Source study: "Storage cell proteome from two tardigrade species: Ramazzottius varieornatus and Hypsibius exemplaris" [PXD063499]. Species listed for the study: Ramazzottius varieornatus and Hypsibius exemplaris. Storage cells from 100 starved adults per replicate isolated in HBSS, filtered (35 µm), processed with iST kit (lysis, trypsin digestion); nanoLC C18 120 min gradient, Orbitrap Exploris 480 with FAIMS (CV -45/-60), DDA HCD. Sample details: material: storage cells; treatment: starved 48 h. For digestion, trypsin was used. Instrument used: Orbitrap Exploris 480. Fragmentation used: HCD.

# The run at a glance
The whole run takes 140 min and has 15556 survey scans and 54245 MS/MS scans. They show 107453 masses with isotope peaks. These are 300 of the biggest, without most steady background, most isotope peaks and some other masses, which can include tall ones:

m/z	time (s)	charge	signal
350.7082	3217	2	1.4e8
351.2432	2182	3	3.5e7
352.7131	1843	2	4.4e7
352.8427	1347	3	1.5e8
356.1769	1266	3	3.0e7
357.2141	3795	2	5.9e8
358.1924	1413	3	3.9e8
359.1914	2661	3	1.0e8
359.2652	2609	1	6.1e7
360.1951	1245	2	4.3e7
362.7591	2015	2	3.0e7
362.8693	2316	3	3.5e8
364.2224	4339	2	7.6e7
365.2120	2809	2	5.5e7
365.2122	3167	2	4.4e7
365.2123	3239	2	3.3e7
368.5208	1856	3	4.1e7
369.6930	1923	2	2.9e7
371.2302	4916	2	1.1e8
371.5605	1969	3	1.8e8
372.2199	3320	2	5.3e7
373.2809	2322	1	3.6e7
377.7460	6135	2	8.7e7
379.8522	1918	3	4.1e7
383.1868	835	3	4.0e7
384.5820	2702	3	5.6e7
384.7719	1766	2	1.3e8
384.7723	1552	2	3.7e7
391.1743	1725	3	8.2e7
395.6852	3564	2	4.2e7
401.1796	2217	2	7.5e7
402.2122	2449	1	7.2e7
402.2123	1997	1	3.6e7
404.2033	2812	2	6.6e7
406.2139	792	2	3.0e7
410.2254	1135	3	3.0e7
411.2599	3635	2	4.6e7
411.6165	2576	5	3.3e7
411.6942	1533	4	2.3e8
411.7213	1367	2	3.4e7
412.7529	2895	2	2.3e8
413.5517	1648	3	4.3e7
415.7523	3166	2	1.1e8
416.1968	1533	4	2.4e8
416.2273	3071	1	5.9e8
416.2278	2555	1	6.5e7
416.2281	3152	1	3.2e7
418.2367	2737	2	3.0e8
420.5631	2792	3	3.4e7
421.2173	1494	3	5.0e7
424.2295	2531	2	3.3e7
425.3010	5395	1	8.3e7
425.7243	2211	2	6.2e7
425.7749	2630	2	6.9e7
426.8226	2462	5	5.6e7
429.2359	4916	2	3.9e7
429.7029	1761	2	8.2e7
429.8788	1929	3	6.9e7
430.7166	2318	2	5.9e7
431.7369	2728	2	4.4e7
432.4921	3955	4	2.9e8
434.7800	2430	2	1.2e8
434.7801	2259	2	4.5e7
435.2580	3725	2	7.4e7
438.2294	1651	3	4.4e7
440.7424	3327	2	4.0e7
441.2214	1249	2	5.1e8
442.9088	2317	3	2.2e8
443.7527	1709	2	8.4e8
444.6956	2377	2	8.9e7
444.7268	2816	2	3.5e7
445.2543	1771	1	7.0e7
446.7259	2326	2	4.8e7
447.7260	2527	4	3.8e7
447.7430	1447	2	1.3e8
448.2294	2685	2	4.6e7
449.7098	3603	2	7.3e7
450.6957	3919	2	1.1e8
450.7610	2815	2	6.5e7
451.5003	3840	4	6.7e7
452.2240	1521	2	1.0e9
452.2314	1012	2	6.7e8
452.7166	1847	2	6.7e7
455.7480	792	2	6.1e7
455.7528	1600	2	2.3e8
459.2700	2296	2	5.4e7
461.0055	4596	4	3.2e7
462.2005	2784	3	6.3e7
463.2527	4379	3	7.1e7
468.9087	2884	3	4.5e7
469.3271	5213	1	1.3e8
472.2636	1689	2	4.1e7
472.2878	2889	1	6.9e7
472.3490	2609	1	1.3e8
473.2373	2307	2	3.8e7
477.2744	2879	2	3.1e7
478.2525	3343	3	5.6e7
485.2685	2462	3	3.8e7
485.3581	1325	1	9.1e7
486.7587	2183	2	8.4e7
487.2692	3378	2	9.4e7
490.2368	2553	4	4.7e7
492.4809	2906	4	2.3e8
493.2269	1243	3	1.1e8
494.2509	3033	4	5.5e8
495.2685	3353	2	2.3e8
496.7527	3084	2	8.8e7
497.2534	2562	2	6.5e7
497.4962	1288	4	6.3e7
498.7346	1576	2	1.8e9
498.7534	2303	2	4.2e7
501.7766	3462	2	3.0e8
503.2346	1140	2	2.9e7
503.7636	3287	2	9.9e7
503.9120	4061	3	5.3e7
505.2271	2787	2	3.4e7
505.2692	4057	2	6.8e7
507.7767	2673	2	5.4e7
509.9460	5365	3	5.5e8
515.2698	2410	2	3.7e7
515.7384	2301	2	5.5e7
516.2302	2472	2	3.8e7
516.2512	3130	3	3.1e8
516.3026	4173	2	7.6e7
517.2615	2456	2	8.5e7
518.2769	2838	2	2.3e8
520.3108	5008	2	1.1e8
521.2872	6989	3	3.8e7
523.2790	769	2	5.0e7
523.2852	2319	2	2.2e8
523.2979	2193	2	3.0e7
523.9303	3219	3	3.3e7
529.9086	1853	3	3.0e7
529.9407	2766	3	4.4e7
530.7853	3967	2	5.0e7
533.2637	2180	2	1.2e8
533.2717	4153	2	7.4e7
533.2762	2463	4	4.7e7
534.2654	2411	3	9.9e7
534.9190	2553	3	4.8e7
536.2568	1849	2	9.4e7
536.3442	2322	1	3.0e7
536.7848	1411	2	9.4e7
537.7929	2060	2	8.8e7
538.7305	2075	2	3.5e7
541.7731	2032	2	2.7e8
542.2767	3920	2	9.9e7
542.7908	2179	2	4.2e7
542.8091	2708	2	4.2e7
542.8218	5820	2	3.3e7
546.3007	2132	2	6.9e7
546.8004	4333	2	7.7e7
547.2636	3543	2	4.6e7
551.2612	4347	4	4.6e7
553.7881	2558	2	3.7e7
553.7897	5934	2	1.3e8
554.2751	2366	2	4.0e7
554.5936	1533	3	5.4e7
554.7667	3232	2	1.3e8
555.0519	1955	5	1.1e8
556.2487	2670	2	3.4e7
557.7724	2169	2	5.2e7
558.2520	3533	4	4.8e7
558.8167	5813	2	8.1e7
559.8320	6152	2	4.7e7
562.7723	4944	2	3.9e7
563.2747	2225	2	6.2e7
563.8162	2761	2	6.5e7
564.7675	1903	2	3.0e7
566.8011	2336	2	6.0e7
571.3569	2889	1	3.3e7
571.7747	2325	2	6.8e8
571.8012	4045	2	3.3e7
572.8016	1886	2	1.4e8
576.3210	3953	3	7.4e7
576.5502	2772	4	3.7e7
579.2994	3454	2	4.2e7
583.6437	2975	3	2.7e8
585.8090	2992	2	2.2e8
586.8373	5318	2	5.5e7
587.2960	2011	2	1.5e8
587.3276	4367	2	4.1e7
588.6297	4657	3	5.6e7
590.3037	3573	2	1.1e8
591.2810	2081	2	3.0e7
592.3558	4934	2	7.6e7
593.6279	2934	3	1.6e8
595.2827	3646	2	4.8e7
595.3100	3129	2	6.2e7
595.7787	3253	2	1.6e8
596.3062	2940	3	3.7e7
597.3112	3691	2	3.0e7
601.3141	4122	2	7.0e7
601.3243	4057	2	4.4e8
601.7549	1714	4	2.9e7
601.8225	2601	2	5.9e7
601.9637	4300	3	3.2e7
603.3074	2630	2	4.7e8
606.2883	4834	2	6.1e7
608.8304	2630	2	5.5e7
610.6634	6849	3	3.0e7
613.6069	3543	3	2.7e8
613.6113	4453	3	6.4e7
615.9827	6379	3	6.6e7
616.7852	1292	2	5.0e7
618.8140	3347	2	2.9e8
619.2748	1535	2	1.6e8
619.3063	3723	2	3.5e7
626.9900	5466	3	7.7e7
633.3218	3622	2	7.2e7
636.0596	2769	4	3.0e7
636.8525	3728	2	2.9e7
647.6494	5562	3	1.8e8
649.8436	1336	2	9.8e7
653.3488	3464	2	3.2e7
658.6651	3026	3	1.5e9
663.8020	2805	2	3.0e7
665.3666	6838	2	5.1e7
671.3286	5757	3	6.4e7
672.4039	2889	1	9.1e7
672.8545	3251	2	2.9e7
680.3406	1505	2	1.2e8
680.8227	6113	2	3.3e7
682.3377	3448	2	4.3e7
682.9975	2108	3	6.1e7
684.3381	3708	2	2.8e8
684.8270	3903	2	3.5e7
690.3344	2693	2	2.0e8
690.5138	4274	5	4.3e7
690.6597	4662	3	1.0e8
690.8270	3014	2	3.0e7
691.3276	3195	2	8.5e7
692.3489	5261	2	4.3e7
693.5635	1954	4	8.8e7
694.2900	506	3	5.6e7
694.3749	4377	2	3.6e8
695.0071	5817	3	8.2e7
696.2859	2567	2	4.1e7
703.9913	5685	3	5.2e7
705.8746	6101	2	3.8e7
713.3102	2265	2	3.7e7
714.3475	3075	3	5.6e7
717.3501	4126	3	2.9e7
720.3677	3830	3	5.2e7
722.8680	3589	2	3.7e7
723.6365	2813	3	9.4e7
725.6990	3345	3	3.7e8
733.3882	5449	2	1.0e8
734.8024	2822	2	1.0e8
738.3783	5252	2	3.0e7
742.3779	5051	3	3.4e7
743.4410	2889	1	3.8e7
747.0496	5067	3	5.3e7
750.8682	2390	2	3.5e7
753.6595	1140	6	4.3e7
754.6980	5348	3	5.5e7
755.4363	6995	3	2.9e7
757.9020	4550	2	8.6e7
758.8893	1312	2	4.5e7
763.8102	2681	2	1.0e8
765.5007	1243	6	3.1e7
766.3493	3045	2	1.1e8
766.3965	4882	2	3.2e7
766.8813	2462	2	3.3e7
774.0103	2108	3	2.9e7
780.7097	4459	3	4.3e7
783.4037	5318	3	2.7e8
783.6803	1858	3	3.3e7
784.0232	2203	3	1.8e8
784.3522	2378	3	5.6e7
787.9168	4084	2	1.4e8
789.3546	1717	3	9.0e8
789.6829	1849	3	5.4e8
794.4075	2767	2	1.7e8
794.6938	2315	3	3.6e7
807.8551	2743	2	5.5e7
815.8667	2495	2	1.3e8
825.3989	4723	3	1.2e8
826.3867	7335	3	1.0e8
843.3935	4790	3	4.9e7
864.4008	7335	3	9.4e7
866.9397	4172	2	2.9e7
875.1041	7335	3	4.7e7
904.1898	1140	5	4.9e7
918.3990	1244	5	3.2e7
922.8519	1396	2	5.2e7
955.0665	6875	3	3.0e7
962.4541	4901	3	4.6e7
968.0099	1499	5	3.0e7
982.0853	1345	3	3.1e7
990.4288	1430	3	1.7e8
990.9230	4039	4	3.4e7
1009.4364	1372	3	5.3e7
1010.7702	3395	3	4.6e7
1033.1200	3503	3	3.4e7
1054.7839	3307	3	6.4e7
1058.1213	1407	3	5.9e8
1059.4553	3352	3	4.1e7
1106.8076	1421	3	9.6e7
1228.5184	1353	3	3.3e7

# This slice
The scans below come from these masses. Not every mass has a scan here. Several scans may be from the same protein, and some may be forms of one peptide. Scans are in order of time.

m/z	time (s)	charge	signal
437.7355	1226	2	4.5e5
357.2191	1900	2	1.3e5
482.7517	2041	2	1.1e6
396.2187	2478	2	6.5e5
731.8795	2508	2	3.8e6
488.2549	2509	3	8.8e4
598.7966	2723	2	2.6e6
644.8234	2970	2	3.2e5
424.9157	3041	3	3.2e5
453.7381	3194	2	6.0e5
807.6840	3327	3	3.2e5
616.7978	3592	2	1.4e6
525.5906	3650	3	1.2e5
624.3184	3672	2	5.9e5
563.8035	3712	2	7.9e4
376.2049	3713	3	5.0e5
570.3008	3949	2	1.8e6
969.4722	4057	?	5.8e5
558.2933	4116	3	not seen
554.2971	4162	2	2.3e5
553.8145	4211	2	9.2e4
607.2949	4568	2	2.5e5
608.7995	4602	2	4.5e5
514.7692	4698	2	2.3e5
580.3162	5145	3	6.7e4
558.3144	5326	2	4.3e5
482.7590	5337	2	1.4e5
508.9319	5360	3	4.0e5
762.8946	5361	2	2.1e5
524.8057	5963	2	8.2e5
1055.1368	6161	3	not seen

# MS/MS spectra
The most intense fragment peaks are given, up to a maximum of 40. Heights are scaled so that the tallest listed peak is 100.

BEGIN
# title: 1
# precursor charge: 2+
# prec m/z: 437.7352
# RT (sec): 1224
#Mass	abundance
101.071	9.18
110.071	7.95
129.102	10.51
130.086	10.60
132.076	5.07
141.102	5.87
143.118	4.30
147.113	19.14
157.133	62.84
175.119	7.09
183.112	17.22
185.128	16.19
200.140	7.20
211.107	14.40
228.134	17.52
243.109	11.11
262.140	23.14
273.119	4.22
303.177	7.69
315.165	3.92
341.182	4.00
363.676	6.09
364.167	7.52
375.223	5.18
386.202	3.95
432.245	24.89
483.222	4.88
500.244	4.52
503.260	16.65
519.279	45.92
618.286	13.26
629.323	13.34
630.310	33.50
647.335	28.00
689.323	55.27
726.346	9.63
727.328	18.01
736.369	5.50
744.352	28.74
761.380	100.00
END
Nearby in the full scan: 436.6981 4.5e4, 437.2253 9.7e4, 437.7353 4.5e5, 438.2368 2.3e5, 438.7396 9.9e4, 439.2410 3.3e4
Possible identities: {"INQSGIDK": "99%"}
Peak labels:
147.113 y1
262.140 y2
375.223 y3
432.245 y4
519.279 y5
647.335 y6
761.380 y7
228.134 b2
500.244 b5
129.102 y1-H2O
130.086 y1-NH3
629.323 y6-H2O
630.310 y6-NH3
315.165 y6-H2O(2+)
744.352 y7-NH3
211.107 b2-NH3
483.222 b5-NH3
200.140 a2
243.109 internal-NQ
273.119 internal-QSG
386.202 internal-QSGI
101.071 immonium Q

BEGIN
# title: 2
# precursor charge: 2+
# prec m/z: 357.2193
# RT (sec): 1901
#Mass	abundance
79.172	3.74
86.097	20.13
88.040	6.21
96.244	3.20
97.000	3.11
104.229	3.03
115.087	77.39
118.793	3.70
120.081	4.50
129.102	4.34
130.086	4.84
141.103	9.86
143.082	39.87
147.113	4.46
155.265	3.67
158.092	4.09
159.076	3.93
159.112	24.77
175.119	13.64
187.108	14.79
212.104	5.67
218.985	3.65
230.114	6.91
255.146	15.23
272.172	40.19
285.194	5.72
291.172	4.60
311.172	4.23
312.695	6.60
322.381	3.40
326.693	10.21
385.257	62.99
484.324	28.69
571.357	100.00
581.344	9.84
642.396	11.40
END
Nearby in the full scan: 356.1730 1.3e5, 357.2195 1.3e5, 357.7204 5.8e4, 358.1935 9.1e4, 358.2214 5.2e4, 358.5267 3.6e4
Possible identities: {"AASVIPR": "90%", "AASVLPR": "10%"}
The sequence fits with Ile and with Leu.
Peak labels for the leading candidate:
175.119 y1
272.172 y2
385.257 y3
484.324 y4
571.357 y5
642.396 y6
143.082 b2
230.114 b3
158.092 y1-NH3
255.146 y2-NH3
312.695 y6-H2O(2+)
212.104 b3-H2O
311.172 b4-H2O
115.087 a2
159.076 internal-AS
159.112 internal-SV-CO
187.108 internal-SV
86.097 immonium L/I

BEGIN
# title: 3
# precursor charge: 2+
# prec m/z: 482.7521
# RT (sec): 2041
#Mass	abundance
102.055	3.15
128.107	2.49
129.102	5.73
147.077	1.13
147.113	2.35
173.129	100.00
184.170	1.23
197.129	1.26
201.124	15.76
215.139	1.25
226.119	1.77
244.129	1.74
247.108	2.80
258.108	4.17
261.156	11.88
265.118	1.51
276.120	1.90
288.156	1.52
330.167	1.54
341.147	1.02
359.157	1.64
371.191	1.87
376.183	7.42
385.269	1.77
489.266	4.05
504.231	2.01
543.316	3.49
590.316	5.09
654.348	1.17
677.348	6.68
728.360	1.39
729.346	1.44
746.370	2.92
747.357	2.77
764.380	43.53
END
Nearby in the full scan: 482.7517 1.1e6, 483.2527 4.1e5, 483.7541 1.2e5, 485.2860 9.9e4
Possible identities: {"SISSTLDNK": "99%"}
Peak labels:
147.113 y1
261.156 y2
376.183 y3
489.266 y4
590.316 y5
677.348 y6
764.380 y7
201.124 b2
288.156 b3
129.102 y1-H2O
244.129 y2-NH3
359.157 y3-NH3
746.370 y7-H2O
747.357 y7-NH3
173.129 a2
197.129 internal-TL-H2O
215.139 internal-TL
258.108 internal-SST-H2O
276.120 internal-SST
330.167 internal-TLD

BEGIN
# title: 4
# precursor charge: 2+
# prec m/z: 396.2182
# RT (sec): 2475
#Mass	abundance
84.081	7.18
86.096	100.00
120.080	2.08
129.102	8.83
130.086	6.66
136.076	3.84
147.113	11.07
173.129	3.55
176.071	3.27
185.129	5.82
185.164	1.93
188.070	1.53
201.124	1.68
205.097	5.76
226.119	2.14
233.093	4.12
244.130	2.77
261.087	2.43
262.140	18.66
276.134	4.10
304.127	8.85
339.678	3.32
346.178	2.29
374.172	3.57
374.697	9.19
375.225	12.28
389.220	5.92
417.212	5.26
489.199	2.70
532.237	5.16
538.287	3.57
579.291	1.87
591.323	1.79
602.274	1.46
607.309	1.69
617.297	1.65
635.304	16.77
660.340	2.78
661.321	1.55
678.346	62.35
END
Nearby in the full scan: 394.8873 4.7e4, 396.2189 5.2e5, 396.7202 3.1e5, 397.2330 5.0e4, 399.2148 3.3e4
Possible identities: {"LAS(-h2o)YLDK": "90%"}
Peak labels:
147.113 y1
262.140 y2
375.225 y3
538.287 y4
607.309 y5
678.346 y6
339.678 y6(2+)
185.129 b2
417.212 b4
129.102 y1-H2O
130.086 y1-NH3
244.130 y2-H2O
660.340 y6-H2O
661.321 y6-NH3
389.220 a4
205.097 internal-S(-h2o)Y-CO
233.093 internal-S(-h2o)Y
304.127 internal-AS(-h2o)Y
346.178 internal-S(-h2o)YL
84.081 immonium K-NH3
86.096 immonium L/I
136.076 immonium Y

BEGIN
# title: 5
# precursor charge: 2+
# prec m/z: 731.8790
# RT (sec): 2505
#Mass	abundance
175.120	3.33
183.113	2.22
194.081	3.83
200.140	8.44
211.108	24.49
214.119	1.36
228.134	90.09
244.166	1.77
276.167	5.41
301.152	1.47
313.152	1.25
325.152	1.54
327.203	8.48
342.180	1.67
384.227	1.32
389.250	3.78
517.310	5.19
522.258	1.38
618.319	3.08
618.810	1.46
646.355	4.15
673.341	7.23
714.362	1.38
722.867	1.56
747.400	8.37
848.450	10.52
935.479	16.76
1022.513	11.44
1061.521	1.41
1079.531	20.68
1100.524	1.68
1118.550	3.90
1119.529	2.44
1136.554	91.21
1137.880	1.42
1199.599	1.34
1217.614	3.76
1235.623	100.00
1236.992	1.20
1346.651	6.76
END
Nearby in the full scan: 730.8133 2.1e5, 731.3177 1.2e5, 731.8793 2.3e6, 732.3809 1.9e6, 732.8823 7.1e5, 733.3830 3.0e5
Possible identities: {"VQVGGSSTTEQITR": "99%"}
Peak labels:
175.120 y1
276.167 y2
389.250 y3
517.310 y4
646.355 y5
747.400 y6
848.450 y7
935.479 y8
1022.513 y9
1079.531 y10
1136.554 y11
1235.623 y12
618.319 y12(2+)
228.134 b2
327.203 b3
384.227 b4
1061.521 y10-H2O
1118.550 y11-H2O
1119.529 y11-NH3
1217.614 y12-H2O
1346.651 y13-NH3
673.341 y13-H2O(2+)
211.108 b2-NH3
200.140 a2
722.867 p-H2O(2+)
214.119 internal-VGG
301.152 internal-VGGS
342.180 internal-QVGG

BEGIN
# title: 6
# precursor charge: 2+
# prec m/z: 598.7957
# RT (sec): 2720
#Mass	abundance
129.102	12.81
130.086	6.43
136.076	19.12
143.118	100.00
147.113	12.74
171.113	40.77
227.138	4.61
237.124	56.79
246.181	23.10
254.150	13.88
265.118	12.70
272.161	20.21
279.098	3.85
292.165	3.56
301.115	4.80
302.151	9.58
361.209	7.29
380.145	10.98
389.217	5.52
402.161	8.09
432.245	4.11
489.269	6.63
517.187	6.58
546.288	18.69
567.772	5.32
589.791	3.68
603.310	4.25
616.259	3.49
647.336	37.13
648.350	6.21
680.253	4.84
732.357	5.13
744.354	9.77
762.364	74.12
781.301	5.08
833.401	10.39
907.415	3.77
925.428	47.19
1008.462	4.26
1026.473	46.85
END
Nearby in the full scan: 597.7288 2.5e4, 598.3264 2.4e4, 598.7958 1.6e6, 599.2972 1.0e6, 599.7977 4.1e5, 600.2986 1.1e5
Possible identities: {"GITYDTGGADVK": "99%"}
Peak labels:
147.113 y1
246.181 y2
361.209 y3
432.245 y4
489.269 y5
546.288 y6
647.336 y7
762.364 y8
925.428 y9
1026.473 y10
171.113 b2
272.161 b3
129.102 y1-H2O
130.086 y1-NH3
744.354 y8-H2O
907.415 y9-H2O
1008.462 y10-H2O
254.150 b3-H2O
143.118 a2
589.791 p-H2O(2+)
237.124 internal-TY-CO
265.118 internal-TY
279.098 internal-YD
301.115 internal-GGAD
380.145 internal-TYD
136.076 immonium Y

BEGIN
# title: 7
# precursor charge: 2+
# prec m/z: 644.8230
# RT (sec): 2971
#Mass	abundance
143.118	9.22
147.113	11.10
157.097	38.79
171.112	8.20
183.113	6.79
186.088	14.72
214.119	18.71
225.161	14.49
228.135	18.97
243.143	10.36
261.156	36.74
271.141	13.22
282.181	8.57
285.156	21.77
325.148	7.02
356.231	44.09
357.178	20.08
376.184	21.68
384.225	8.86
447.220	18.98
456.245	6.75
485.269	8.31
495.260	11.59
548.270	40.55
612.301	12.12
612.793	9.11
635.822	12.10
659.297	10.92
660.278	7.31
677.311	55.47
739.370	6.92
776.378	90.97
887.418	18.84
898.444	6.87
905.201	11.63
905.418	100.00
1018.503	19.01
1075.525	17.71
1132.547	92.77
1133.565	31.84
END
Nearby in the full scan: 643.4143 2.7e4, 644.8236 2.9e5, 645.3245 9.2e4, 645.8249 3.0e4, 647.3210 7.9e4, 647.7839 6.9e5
Possible identities: {"GVGGLEVETADNK": "99%"}
Peak labels:
147.113 y1
261.156 y2
376.184 y3
447.220 y4
548.270 y5
677.311 y6
776.378 y7
905.418 y8
1018.503 y9
1075.525 y10
1132.547 y11
157.097 b2
214.119 b3
271.141 b4
384.225 b5
659.297 y6-H2O
660.278 y6-NH3
887.418 y8-H2O
495.260 b6-H2O
356.231 a5
635.822 p-H2O(2+)
143.118 internal-GL-CO
171.112 internal-GL
228.135 internal-GGL
357.178 internal-GGLE

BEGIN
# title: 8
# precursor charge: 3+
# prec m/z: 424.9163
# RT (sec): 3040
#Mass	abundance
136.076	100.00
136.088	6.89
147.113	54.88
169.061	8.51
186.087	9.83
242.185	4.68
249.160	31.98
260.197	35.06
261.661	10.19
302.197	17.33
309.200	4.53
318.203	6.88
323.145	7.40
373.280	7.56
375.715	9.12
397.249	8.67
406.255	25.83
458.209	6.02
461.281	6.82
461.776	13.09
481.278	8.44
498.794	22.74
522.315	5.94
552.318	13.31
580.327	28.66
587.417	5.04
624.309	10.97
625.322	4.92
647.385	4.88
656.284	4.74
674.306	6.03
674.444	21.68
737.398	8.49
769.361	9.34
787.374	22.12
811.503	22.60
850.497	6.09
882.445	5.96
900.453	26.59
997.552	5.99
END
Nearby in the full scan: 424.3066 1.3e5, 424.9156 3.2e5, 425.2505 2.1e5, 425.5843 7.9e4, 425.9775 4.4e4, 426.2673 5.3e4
Possible identities: {"LYGQHSTLILK": "99%"}
Peak labels:
147.113 y1
260.197 y2
373.280 y3
587.417 y5
674.444 y6
811.503 y7
406.255 y7(2+)
498.794 y9(2+)
580.327 y10(2+)
787.374 b7
900.453 b8
242.185 y2-H2O
397.249 y7-H2O(2+)
461.281 y8-H2O(2+)
461.776 y8-NH3(2+)
769.361 b7-H2O
882.445 b8-H2O
249.160 a2
186.087 internal-GQ
323.145 internal-GQH
136.076 immonium Y

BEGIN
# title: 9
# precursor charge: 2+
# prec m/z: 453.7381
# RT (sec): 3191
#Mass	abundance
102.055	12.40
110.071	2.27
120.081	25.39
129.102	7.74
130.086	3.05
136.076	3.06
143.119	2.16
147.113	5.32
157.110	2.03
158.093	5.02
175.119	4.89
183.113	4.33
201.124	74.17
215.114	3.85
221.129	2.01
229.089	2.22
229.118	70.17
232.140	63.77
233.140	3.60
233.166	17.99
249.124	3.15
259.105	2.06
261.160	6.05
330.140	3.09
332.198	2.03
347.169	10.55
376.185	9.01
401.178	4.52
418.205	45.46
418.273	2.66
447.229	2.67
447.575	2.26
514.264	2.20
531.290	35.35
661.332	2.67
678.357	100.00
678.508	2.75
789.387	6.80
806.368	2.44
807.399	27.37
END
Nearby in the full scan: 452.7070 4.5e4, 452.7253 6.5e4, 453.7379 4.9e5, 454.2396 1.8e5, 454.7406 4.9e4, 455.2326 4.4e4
Possible identities: {"VEFIADGR": "99%"}
Peak labels:
175.119 y1
232.140 y2
347.169 y3
418.205 y4
531.290 y5
678.357 y6
807.399 y7
229.118 b2
376.185 b3
157.110 y1-H2O
158.093 y1-NH3
215.114 y2-NH3
330.140 y3-NH3
401.178 y4-NH3
514.264 y5-NH3
661.332 y6-NH3
789.387 y7-H2O
201.124 a2
233.166 internal-FI-CO
261.160 internal-FI
332.198 internal-FIA
102.055 immonium E
120.081 immonium F

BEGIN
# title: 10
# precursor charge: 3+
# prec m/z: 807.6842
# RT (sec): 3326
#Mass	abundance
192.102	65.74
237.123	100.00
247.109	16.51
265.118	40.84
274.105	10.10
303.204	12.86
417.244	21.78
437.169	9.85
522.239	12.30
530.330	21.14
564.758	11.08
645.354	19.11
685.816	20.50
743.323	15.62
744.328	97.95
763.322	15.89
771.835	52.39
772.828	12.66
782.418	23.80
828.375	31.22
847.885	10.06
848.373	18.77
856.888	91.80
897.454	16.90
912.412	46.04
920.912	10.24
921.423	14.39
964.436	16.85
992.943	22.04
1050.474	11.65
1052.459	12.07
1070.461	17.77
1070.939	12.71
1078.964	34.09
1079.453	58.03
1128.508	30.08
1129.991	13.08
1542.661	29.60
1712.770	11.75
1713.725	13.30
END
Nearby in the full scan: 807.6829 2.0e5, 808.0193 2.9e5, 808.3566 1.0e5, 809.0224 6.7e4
Possible identities: {"YTGDGSQGLGDNQCQDHDINGVK": "99%"}
Peak labels:
303.204 y3
417.244 y4
530.330 y5
645.354 y6
782.418 y7
897.454 y8
1128.508 y10
564.758 y10(2+)
685.816 y12(2+)
743.323 y13(2+)
1542.661 y14
771.835 y14(2+)
828.375 y15(2+)
1712.770 y16
856.888 y16(2+)
920.912 y17(2+)
964.436 y18(2+)
992.943 y19(2+)
1050.474 y20(2+)
1078.964 y21(2+)
265.118 b2
437.169 b4
763.322 y14-NH3(2+)
847.885 y16-H2O(2+)
848.373 y16-NH3(2+)
912.412 y17-NH3(2+)
1070.461 y21-NH3(2+)
247.109 b2-H2O
237.123 a2
274.105 internal-TGD

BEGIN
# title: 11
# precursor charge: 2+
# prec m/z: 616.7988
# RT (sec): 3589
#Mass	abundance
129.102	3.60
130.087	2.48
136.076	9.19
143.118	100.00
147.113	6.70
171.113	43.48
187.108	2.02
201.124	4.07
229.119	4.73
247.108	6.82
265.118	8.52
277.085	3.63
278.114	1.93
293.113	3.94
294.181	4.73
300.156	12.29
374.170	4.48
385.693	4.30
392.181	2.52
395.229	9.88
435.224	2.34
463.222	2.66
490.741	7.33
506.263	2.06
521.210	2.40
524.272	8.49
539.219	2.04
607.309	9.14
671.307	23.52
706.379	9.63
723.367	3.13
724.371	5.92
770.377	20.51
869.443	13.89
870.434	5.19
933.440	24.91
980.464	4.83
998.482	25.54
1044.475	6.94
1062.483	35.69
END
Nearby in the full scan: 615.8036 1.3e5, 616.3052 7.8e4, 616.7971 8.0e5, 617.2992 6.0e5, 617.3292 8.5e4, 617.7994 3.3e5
Possible identities: {"AVEYVM(ox)ETFK": "99%"}
Peak labels:
147.113 y1
294.181 y2
395.229 y3
524.272 y4
671.307 y5
770.377 y6
385.693 y6(2+)
933.440 y7
1062.483 y8
171.113 b2
300.156 b3
463.222 b4
129.102 y1-H2O
130.087 y1-NH3
506.263 y4-H2O
607.309 y5-CH4SO
706.379 y6-CH4SO
869.443 y7-CH4SO
998.482 y8-CH4SO
1044.475 y8-H2O
143.118 a2
435.224 a4
201.124 internal-VE-CO
229.119 internal-VE
265.118 internal-EY-CO
277.085 internal-M(ox)E
293.113 internal-EY
374.170 internal-VEY-H2O
392.181 internal-VEY
539.219 internal-EYVM(ox)
136.076 immonium Y

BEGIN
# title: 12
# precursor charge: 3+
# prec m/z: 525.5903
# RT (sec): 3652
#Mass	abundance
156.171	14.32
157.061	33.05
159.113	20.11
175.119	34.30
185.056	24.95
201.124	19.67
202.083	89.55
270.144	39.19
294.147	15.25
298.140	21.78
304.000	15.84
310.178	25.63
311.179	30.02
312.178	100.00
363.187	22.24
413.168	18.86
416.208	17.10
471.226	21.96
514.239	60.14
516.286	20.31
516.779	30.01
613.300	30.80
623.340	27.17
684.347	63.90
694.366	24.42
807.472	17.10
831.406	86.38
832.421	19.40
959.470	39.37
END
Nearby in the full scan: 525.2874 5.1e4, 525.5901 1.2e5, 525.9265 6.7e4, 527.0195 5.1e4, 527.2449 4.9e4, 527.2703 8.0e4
Possible identities: {"SNLDSVQFAVSDHR": "99%"}
Peak labels:
175.119 y1
312.178 y2
514.239 y4
613.300 y5
684.347 y6
831.406 y7
416.208 y7(2+)
959.470 y8
202.083 b2
471.226 y8-H2O(2+)
185.056 b2-NH3
298.140 b3-NH3
413.168 b4-NH3

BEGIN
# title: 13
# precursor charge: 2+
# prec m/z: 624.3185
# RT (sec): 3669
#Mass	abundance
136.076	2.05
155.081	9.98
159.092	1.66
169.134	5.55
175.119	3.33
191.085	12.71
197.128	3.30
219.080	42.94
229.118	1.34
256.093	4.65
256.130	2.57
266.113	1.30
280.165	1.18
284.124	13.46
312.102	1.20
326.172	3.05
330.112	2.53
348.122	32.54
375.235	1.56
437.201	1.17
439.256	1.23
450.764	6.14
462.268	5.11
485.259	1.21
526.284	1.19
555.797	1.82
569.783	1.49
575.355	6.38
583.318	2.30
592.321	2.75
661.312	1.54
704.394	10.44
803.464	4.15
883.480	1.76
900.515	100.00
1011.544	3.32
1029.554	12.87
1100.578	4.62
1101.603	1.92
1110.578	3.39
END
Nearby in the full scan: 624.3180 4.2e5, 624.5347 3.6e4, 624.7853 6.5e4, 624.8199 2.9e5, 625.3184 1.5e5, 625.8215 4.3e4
Possible identities: {"M(ox)AEPVELSSIR": "99%"}
Peak labels:
175.119 y1
375.235 y3
462.268 y4
575.355 y5
704.394 y6
803.464 y7
900.515 y8
450.764 y8(2+)
1029.554 y9
219.080 b2
348.122 b3
883.480 y8-NH3
1011.544 y9-H2O
155.081 b2-CH4SO
284.124 b3-CH4SO
330.112 b3-H2O
191.085 a2
592.321 p-CH4SO(2+)
169.134 internal-PV-CO
197.128 internal-PV
229.118 internal-VE
326.172 internal-EPV
439.256 internal-PVEL
526.284 internal-PVELS

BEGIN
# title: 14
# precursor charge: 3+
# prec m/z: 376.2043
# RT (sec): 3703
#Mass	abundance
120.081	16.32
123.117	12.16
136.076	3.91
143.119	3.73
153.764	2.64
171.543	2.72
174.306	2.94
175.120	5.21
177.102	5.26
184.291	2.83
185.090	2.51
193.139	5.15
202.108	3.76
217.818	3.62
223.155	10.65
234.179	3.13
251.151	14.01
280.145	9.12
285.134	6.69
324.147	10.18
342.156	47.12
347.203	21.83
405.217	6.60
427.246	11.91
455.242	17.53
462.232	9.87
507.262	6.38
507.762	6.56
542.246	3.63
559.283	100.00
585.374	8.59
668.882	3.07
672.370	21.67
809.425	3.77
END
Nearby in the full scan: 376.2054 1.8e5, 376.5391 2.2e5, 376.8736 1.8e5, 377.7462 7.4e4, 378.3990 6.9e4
Possible identities: {"IGFHIPDATR": "99%"}
Peak labels:
175.120 y1
347.203 y3
462.232 y4
559.283 y5
280.145 y5(2+)
672.370 y6
809.425 y7
405.217 y7(2+)
507.262 y9(2+)
455.242 b4
143.119 a2
427.246 a4
223.155 internal-HI-CO
251.151 internal-HI
285.134 internal-FH
342.156 internal-GFH
120.081 immonium F
507.762 y9(2+) isotope

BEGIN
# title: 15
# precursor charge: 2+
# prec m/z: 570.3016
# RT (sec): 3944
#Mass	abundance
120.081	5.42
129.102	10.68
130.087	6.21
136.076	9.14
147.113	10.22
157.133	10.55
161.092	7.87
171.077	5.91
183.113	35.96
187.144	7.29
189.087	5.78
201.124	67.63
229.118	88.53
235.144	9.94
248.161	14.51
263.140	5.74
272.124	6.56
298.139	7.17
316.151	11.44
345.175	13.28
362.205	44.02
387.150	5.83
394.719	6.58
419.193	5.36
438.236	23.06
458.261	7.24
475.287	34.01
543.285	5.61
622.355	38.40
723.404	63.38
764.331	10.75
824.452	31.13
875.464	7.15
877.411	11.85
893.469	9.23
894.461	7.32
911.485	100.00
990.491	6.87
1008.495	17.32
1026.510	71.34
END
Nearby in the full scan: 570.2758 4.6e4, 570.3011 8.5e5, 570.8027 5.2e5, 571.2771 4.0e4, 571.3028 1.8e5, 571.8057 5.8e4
Possible identities: {"LDSTTFLNTK": "99%"}
Peak labels:
147.113 y1
248.161 y2
362.205 y3
475.287 y4
622.355 y5
723.404 y6
824.452 y7
911.485 y8
1026.510 y9
229.118 b2
316.151 b3
129.102 y1-H2O
130.087 y1-NH3
345.175 y3-NH3
458.261 y4-NH3
893.469 y8-H2O
894.461 y8-NH3
1008.495 y9-H2O
298.139 b3-H2O
201.124 a2
161.092 internal-ST-CO
171.077 internal-ST-H2O
189.087 internal-ST
120.081 immonium F

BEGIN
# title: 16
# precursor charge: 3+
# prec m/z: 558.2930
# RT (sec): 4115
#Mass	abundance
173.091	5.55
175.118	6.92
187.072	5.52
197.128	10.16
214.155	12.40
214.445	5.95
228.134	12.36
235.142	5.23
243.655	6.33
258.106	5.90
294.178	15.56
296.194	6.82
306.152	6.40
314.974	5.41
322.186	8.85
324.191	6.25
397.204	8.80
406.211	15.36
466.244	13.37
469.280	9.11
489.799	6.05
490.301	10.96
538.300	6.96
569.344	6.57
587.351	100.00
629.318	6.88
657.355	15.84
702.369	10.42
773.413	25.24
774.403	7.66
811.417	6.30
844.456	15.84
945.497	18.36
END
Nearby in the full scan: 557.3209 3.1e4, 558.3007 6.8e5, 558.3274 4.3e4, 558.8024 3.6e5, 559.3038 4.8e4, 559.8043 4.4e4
Possible identities: {"QIVQC(cam)VTAADPTTLR": "99%"}
Peak labels:
175.118 y1
490.301 y4
587.351 y5
294.178 y5(2+)
702.369 y6
773.413 y7
844.456 y8
945.497 y9
469.280 b4
629.318 b5
569.344 y5-H2O
324.191 b3-NH3
811.417 b7-H2O
214.155 a2
173.091 internal-TA
187.072 internal-AD
228.134 internal-VQ
258.106 internal-AAD

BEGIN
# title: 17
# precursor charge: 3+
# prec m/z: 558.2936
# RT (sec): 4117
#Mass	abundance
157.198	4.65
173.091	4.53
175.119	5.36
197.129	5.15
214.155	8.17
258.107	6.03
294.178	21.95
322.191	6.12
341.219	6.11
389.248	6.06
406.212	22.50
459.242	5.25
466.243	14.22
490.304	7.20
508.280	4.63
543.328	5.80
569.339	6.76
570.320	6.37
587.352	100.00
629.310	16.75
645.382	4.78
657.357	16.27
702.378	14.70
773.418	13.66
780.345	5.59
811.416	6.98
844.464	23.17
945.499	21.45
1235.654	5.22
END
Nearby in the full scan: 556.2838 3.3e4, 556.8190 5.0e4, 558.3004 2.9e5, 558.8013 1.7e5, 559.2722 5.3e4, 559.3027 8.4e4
The same precursor as scan 16 and at about the same time. The peaks in common include scan 16's y1, y4, y5, y5(2+), y6, y7, y8 and y9.
Possible identities: {"QIVQC(cam)VTAADPTTLR": "99%"}
Peak labels:
175.119 y1
389.248 y3
490.304 y4
587.352 y5
294.178 y5(2+)
702.378 y6
773.418 y7
844.464 y8
945.499 y9
341.219 b3
629.310 b5
569.339 y5-H2O
570.320 y5-NH3
811.416 b7-H2O
214.155 a2
173.091 internal-TA
258.107 internal-AAD

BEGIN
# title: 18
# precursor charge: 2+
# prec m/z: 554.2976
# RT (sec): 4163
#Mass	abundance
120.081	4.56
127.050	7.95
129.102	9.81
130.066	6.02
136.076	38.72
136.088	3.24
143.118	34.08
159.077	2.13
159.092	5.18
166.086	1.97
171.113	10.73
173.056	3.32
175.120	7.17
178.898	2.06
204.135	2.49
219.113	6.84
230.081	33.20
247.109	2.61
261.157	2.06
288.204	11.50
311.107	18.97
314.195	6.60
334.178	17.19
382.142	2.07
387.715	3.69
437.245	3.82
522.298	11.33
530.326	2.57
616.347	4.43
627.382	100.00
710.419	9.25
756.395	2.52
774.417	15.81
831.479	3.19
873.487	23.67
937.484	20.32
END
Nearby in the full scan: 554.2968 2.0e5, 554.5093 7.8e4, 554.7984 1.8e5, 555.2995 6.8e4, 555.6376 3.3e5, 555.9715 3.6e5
Possible identities: {"AVYM(ox)PLELR": "99%"}
Peak labels:
175.120 y1
288.204 y2
530.326 y4
627.382 y5
314.195 y5(2+)
774.417 y6
387.715 y6(2+)
937.484 y7
171.113 b2
334.178 b3
710.419 y6-CH4SO
873.487 y7-CH4SO
756.395 b7-CH4SO
143.118 a2
522.298 p-CH4SO(2+)
311.107 internal-YM(ox)
136.076 immonium Y

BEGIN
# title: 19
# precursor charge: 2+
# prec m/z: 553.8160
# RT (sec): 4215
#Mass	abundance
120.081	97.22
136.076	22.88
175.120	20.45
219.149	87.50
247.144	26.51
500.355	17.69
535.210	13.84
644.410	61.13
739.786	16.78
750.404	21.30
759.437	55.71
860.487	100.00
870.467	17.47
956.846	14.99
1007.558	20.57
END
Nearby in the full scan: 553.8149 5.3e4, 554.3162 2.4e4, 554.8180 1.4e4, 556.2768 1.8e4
Possible identities: {"VFTDGSVIIR": "95%"}
Peak labels:
175.120 y1
500.355 y4
644.410 y6
759.437 y7
860.487 y8
1007.558 y9
247.144 b2
219.149 a2
120.081 immonium F

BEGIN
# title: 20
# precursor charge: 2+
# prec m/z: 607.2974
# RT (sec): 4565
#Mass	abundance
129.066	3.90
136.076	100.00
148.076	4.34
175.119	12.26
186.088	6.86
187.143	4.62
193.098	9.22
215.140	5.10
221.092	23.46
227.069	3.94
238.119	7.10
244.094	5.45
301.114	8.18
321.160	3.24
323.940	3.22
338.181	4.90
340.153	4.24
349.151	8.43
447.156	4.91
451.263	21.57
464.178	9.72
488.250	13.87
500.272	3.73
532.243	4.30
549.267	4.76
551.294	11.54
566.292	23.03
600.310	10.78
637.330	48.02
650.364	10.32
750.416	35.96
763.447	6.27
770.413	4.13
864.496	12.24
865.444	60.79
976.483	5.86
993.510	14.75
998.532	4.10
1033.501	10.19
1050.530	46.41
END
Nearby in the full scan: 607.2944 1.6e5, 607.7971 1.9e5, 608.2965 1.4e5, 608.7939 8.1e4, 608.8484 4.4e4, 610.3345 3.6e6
Possible identities: {"YGQDLADLYR": "99%"}
Peak labels:
175.119 y1
338.181 y2
451.263 y3
566.292 y4
637.330 y5
750.416 y6
865.444 y7
993.510 y8
1050.530 y9
221.092 b2
349.151 b3
464.178 b4
549.267 y4-NH3
976.483 y8-NH3
488.250 y8-H2O(2+)
1033.501 y9-NH3
447.156 b4-NH3
193.098 a2
321.160 a3
186.088 internal-GQ
244.094 internal-QD
301.114 internal-GQD
136.076 immonium Y

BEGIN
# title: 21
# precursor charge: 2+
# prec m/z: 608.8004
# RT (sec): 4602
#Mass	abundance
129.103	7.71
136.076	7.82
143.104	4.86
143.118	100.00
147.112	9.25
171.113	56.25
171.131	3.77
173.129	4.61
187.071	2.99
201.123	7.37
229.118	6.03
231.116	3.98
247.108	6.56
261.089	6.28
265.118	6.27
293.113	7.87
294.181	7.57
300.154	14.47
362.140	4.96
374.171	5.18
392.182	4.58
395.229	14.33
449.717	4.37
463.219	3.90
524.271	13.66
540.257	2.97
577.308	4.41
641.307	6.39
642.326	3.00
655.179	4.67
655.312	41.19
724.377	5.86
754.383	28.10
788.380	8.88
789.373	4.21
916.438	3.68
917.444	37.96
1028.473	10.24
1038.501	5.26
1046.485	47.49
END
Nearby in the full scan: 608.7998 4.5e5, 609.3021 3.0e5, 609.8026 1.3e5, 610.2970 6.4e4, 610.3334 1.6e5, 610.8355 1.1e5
Against scan 11, this peptide measures about 16.00 Da lighter. The peaks in common include that scan's b2, b3, b4, y1, y2, y3 and y4. Moved by the same mass: that scan's y5 to 655.312, y6 to 754.383, y7 to 917.444, y8 to 1046.485.
Possible identities: {"AVEYVMETFK": "99%"}
Peak labels:
147.112 y1
294.181 y2
395.229 y3
524.271 y4
655.312 y5
754.383 y6
917.444 y7
1046.485 y8
171.113 b2
300.154 b3
463.219 b4
129.103 y1-H2O
1028.473 y8-H2O
143.118 a2
201.123 internal-VE-CO
229.118 internal-VE
231.116 internal-VM
261.089 internal-ME
265.118 internal-EY-CO
293.113 internal-EY
362.140 internal-MET
374.171 internal-VEY-H2O
392.182 internal-VEY
136.076 immonium Y

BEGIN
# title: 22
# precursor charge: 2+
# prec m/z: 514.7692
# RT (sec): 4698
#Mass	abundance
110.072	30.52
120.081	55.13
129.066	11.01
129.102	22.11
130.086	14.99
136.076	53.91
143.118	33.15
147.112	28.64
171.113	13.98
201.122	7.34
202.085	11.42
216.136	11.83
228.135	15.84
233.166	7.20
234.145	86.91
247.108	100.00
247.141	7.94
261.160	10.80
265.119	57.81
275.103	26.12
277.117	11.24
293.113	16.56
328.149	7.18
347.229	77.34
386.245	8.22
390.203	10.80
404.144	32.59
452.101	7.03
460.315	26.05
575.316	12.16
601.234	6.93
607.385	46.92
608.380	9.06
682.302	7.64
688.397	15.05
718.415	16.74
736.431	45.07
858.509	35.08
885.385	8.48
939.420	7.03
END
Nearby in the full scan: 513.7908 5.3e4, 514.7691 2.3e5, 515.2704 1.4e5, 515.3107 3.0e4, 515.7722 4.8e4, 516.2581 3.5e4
Possible identities: {"EYEFILSK": "99%"}
Peak labels:
147.112 y1
234.145 y2
347.229 y3
460.315 y4
607.385 y5
736.431 y6
293.113 b2
682.302 b5
129.102 y1-H2O
130.086 y1-NH3
216.136 y2-H2O
718.415 y6-H2O
275.103 b2-H2O
404.144 b3-H2O
265.119 a2
201.122 internal-LS
233.166 internal-FI-CO
261.160 internal-FI
277.117 internal-EF
390.203 internal-EFI
120.081 immonium F
136.076 immonium Y

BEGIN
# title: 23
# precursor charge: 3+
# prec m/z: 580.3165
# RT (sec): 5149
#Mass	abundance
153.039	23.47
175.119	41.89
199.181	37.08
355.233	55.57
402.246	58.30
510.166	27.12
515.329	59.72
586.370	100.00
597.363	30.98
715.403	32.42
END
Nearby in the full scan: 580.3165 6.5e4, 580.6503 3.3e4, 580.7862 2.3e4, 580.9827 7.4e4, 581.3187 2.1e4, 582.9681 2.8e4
Possible identities: {"LLQLEPENSEALINR": "99%"}
Peak labels:
175.119 y1
402.246 y3
515.329 y4
586.370 y5
715.403 y6
355.233 b3
597.363 b5
199.181 a2

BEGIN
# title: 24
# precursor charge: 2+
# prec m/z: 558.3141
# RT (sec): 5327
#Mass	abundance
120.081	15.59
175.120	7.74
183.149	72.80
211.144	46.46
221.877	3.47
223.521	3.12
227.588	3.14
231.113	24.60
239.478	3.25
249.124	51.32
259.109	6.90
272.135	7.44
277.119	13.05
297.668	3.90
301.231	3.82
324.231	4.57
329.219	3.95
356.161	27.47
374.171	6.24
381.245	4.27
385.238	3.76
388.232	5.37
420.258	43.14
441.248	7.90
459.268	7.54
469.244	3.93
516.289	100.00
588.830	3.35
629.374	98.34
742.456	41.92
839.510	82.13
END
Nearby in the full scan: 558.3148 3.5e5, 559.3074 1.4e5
Possible identities: {"EFPLLGAVNR": "99%"}
Peak labels:
175.120 y1
388.232 y3
459.268 y4
516.289 y5
629.374 y6
742.456 y7
839.510 y8
420.258 y8(2+)
277.119 b2
374.171 b3
272.135 y2-NH3
259.109 b2-H2O
356.161 b3-H2O
469.244 b4-H2O
249.124 a2
183.149 internal-PL-CO
211.144 internal-PL
324.231 internal-PLL
120.081 immonium F

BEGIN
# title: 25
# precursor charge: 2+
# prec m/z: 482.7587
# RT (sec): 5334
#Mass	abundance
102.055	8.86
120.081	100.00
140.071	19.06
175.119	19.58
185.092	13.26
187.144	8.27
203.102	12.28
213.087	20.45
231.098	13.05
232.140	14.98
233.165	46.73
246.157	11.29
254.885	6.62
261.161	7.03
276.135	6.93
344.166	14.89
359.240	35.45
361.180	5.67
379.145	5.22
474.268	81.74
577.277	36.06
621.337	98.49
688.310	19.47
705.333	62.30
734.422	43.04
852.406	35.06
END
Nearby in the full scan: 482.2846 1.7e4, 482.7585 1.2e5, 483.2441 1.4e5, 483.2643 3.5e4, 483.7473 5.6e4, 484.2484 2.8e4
Possible identities: {"ETLFDLAR": "99%"}
Peak labels:
175.119 y1
246.157 y2
359.240 y3
474.268 y4
621.337 y5
734.422 y6
231.098 b2
213.087 b2-H2O
102.055 a1
203.102 a2
233.165 internal-LF-CO
261.161 internal-LF
120.081 immonium F

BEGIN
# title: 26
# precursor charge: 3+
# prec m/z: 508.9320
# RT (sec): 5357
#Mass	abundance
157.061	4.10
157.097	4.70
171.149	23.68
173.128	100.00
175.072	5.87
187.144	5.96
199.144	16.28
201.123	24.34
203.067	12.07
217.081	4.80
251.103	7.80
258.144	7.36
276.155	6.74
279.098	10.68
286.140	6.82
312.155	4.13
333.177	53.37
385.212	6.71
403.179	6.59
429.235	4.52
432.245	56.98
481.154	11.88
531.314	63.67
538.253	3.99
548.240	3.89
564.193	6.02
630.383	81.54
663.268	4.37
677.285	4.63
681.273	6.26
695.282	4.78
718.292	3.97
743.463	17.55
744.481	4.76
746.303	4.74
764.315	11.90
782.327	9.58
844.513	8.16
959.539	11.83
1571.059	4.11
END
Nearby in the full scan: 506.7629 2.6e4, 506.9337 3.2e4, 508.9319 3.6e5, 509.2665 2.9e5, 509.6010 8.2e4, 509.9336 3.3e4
Possible identities: {"SLSDYDTLVVVGEK": "99%"}
Peak labels:
276.155 y2
333.177 y3
432.245 y4
531.314 y5
630.383 y6
743.463 y7
844.513 y8
959.539 y9
201.123 b2
403.179 b4
681.273 b6
782.327 b7
258.144 y2-H2O
548.240 b5-H2O
663.268 b6-H2O
764.315 b7-H2O
173.128 a2
157.097 internal-VG
171.149 internal-VV-CO
175.072 internal-SD-CO
199.144 internal-VV
203.067 internal-SD
217.081 internal-DT
251.103 internal-DY-CO
279.098 internal-DY
286.140 internal-VGE
429.235 internal-DTLV
481.154 internal-SDYD

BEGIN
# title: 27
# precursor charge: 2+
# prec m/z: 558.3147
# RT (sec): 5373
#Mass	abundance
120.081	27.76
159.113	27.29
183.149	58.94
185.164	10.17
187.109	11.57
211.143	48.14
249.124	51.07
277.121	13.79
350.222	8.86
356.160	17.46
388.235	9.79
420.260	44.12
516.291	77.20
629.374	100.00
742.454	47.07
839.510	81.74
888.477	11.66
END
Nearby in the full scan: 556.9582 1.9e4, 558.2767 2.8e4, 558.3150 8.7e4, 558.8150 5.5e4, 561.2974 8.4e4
Same precursor as scan 24. Recurring here: that scan's b2, y3, y5, y6, y7, y8 and y8(2+).
Possible identities: {"EFPLLGAVNR": "99%"}
Peak labels:
388.235 y3
516.291 y5
629.374 y6
742.454 y7
839.510 y8
420.260 y8(2+)
277.121 b2
356.160 b3-H2O
249.124 a2
183.149 internal-PL-CO
211.143 internal-PL
120.081 immonium F

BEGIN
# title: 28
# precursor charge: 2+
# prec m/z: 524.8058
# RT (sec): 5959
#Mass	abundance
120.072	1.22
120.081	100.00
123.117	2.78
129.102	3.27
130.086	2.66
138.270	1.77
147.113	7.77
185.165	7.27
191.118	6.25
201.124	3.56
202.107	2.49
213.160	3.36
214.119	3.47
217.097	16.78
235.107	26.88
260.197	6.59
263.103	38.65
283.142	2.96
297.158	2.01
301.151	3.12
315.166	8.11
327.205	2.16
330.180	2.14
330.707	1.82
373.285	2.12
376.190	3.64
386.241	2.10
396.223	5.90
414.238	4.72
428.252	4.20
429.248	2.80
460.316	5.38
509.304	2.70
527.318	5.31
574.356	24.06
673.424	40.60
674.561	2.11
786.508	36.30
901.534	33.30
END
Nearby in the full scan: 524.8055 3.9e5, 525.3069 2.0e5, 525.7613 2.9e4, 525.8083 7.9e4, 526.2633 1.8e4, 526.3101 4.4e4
Possible identities: {"FDIVNSLLK": "99%"}
Peak labels:
147.113 y1
260.197 y2
373.285 y3
460.316 y4
574.356 y5
673.424 y6
786.508 y7
901.534 y8
263.103 b2
376.190 b3
129.102 y1-H2O
130.086 y1-NH3
235.107 a2
185.165 internal-IV-CO
201.124 internal-SL
213.160 internal-IV
214.119 internal-VN
283.142 internal-VNS-H2O
297.158 internal-NSL-H2O
301.151 internal-VNS
315.166 internal-NSL
327.205 internal-IVN
414.238 internal-IVNS
428.252 internal-NSLL
120.081 immonium F

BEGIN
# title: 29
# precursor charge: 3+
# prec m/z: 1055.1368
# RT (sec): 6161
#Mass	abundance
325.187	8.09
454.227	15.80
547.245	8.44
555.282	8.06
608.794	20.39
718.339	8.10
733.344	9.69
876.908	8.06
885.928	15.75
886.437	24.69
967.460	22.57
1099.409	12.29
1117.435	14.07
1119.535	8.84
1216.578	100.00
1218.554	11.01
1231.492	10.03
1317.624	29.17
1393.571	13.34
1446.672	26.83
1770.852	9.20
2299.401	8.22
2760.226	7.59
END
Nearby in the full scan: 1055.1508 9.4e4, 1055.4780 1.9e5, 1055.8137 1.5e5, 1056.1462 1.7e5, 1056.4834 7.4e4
Possible identities: {"GGSADADDADEIIYPNIETPGSELSVEENR": "90%"}
Peak labels:
547.245 y4
733.344 y6
1119.535 y10
1216.578 y11
608.794 y11(2+)
1317.624 y12
1446.672 y13
1770.852 y16
885.928 y16(2+)
967.460 y17(2+)
1117.435 b12
1393.571 b14
1099.409 b12-H2O
325.187 internal-PNI
454.227 internal-PNIE
886.437 y16(2+) isotope

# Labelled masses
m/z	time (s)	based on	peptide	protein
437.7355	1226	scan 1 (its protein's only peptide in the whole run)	INQSGIDK	Eukaryotic translation initiation factor 3 subunit K (A0A1D1VWE2) (rests on one peptide)
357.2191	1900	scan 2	AASVIPR	Cytosol aminopeptidase domain-containing protein (A0A1D1USL8)
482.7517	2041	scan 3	SISSTLDNK	Uncharacterized protein (A0A1D1UY46)
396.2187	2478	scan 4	LAS(-h2o)YLDK	-
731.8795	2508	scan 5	VQVGGSSTTEQITR	Protein sleepless (A0A1D1UVY4)
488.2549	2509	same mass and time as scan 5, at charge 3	VQVGGSSTTEQITR	Protein sleepless (A0A1D1UVY4)
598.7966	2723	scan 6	GITYDTGGADVK	Cytosol aminopeptidase domain-containing protein (A0A1D1USL8)
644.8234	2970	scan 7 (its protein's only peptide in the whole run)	GVGGLEVETADNK	Fe2OG dioxygenase domain-containing protein (A0A1D1V5U9) (rests on one peptide)
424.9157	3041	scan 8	LYGQHSTLILK	Uncharacterized protein (A0A1D1VUI5)
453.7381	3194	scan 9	VEFIADGR	Cytosol aminopeptidase domain-containing protein (A0A1D1USL8)
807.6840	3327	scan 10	YTGDGSQGLGDNQCQDHDINGVK	Protein sleepless (A0A1D1UVY4)
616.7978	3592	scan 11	AVEYVM(ox)ETFK	Cytosol aminopeptidase domain-containing protein (A0A1D1USL8)
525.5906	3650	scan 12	SNLDSVQFAVSDHR	Nucleolar and coiled-body phosphoprotein (A0A1D1VKJ7)
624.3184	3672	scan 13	M(ox)AEPVELSSIR	Cytosol aminopeptidase domain-containing protein (A0A1D1USL8)
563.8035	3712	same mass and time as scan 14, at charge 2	IGFHIPDATR	Cytosol aminopeptidase domain-containing protein (A0A1D1USL8)
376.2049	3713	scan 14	IGFHIPDATR	Cytosol aminopeptidase domain-containing protein (A0A1D1USL8)
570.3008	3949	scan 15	LDSTTFLNTK	Cytosol aminopeptidase domain-containing protein (A0A1D1USL8)
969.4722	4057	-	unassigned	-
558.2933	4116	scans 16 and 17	QIVQC(cam)VTAADPTTLR	Protein sleepless (A0A1D1UVY4)
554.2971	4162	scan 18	AVYM(ox)PLELR	Cytosol aminopeptidase domain-containing protein (A0A1D1USL8)
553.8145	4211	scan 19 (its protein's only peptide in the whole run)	VFTDGSVIIR	cAMP-dependent protein kinase regulatory subunit (A0A1D1UY23) (rests on one peptide)
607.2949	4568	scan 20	YGQDLADLYR	Nucleolar and coiled-body phosphoprotein (A0A1D1VKJ7)
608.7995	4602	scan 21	AVEYVMETFK	Cytosol aminopeptidase domain-containing protein (A0A1D1USL8)
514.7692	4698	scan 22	EYEFILSK	J domain-containing protein (A0A1D1UZ94)
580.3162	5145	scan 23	LLQLEPENSEALINR	J domain-containing protein (A0A1D1UZ94)
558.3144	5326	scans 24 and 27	EFPLLGAVNR	Cytosol aminopeptidase domain-containing protein (A0A1D1USL8)
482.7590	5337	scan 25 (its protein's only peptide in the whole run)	ETLFDLAR	Sm domain-containing protein (A0A1D1VWV4) (rests on one peptide)
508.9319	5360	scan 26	SLSDYDTLVVVGEK	Cytosol aminopeptidase domain-containing protein (A0A1D1USL8)
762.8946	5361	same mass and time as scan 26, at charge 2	SLSDYDTLVVVGEK	Cytosol aminopeptidase domain-containing protein (A0A1D1USL8)
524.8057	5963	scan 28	FDIVNSLLK	Cytosol aminopeptidase domain-containing protein (A0A1D1USL8)
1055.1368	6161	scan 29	GGSADADDADEIIYPNIETPGSELSVEENR	Uncharacterized protein (A0A1D1VUI5)

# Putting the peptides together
- Scans 2, 6, 9, 11, 13, 14, 15, 18, 21, 24, 26, 27 and 28: 11 peptides of Cytosol aminopeptidase domain-containing protein (RvY_04715-1, A0A1D1USL8). These scans cover residues 67-98, 109-117, 213-221, 234-243, 277-286, 304-320, 346-357 and 499-509 of its 600 residues.
- Scans 5, 10, 16 and 17: 3 peptides of Protein sleepless (RvY_04739-1, A0A1D1UVY4). These scans cover residues 37-51, 65-78 and 83-105 of its 141 residues.
- Scans 8 and 29: 2 peptides of Uncharacterized protein (RvY_15329-1, A0A1D1VUI5). These scans cover residues 22-32 and 51-80 of its 290 residues.
- Scans 12 and 20: 2 peptides of Nucleolar and coiled-body phosphoprotein (RvY_10448-1, A0A1D1VKJ7). These scans cover residues 17-26 and 486-499 of its 560 residues.
- Scans 22 and 23: 2 peptides of J domain-containing protein (RvY_06637-1, A0A1D1UZ94). These scans cover residues 122-129 and 323-337 of its 492 residues.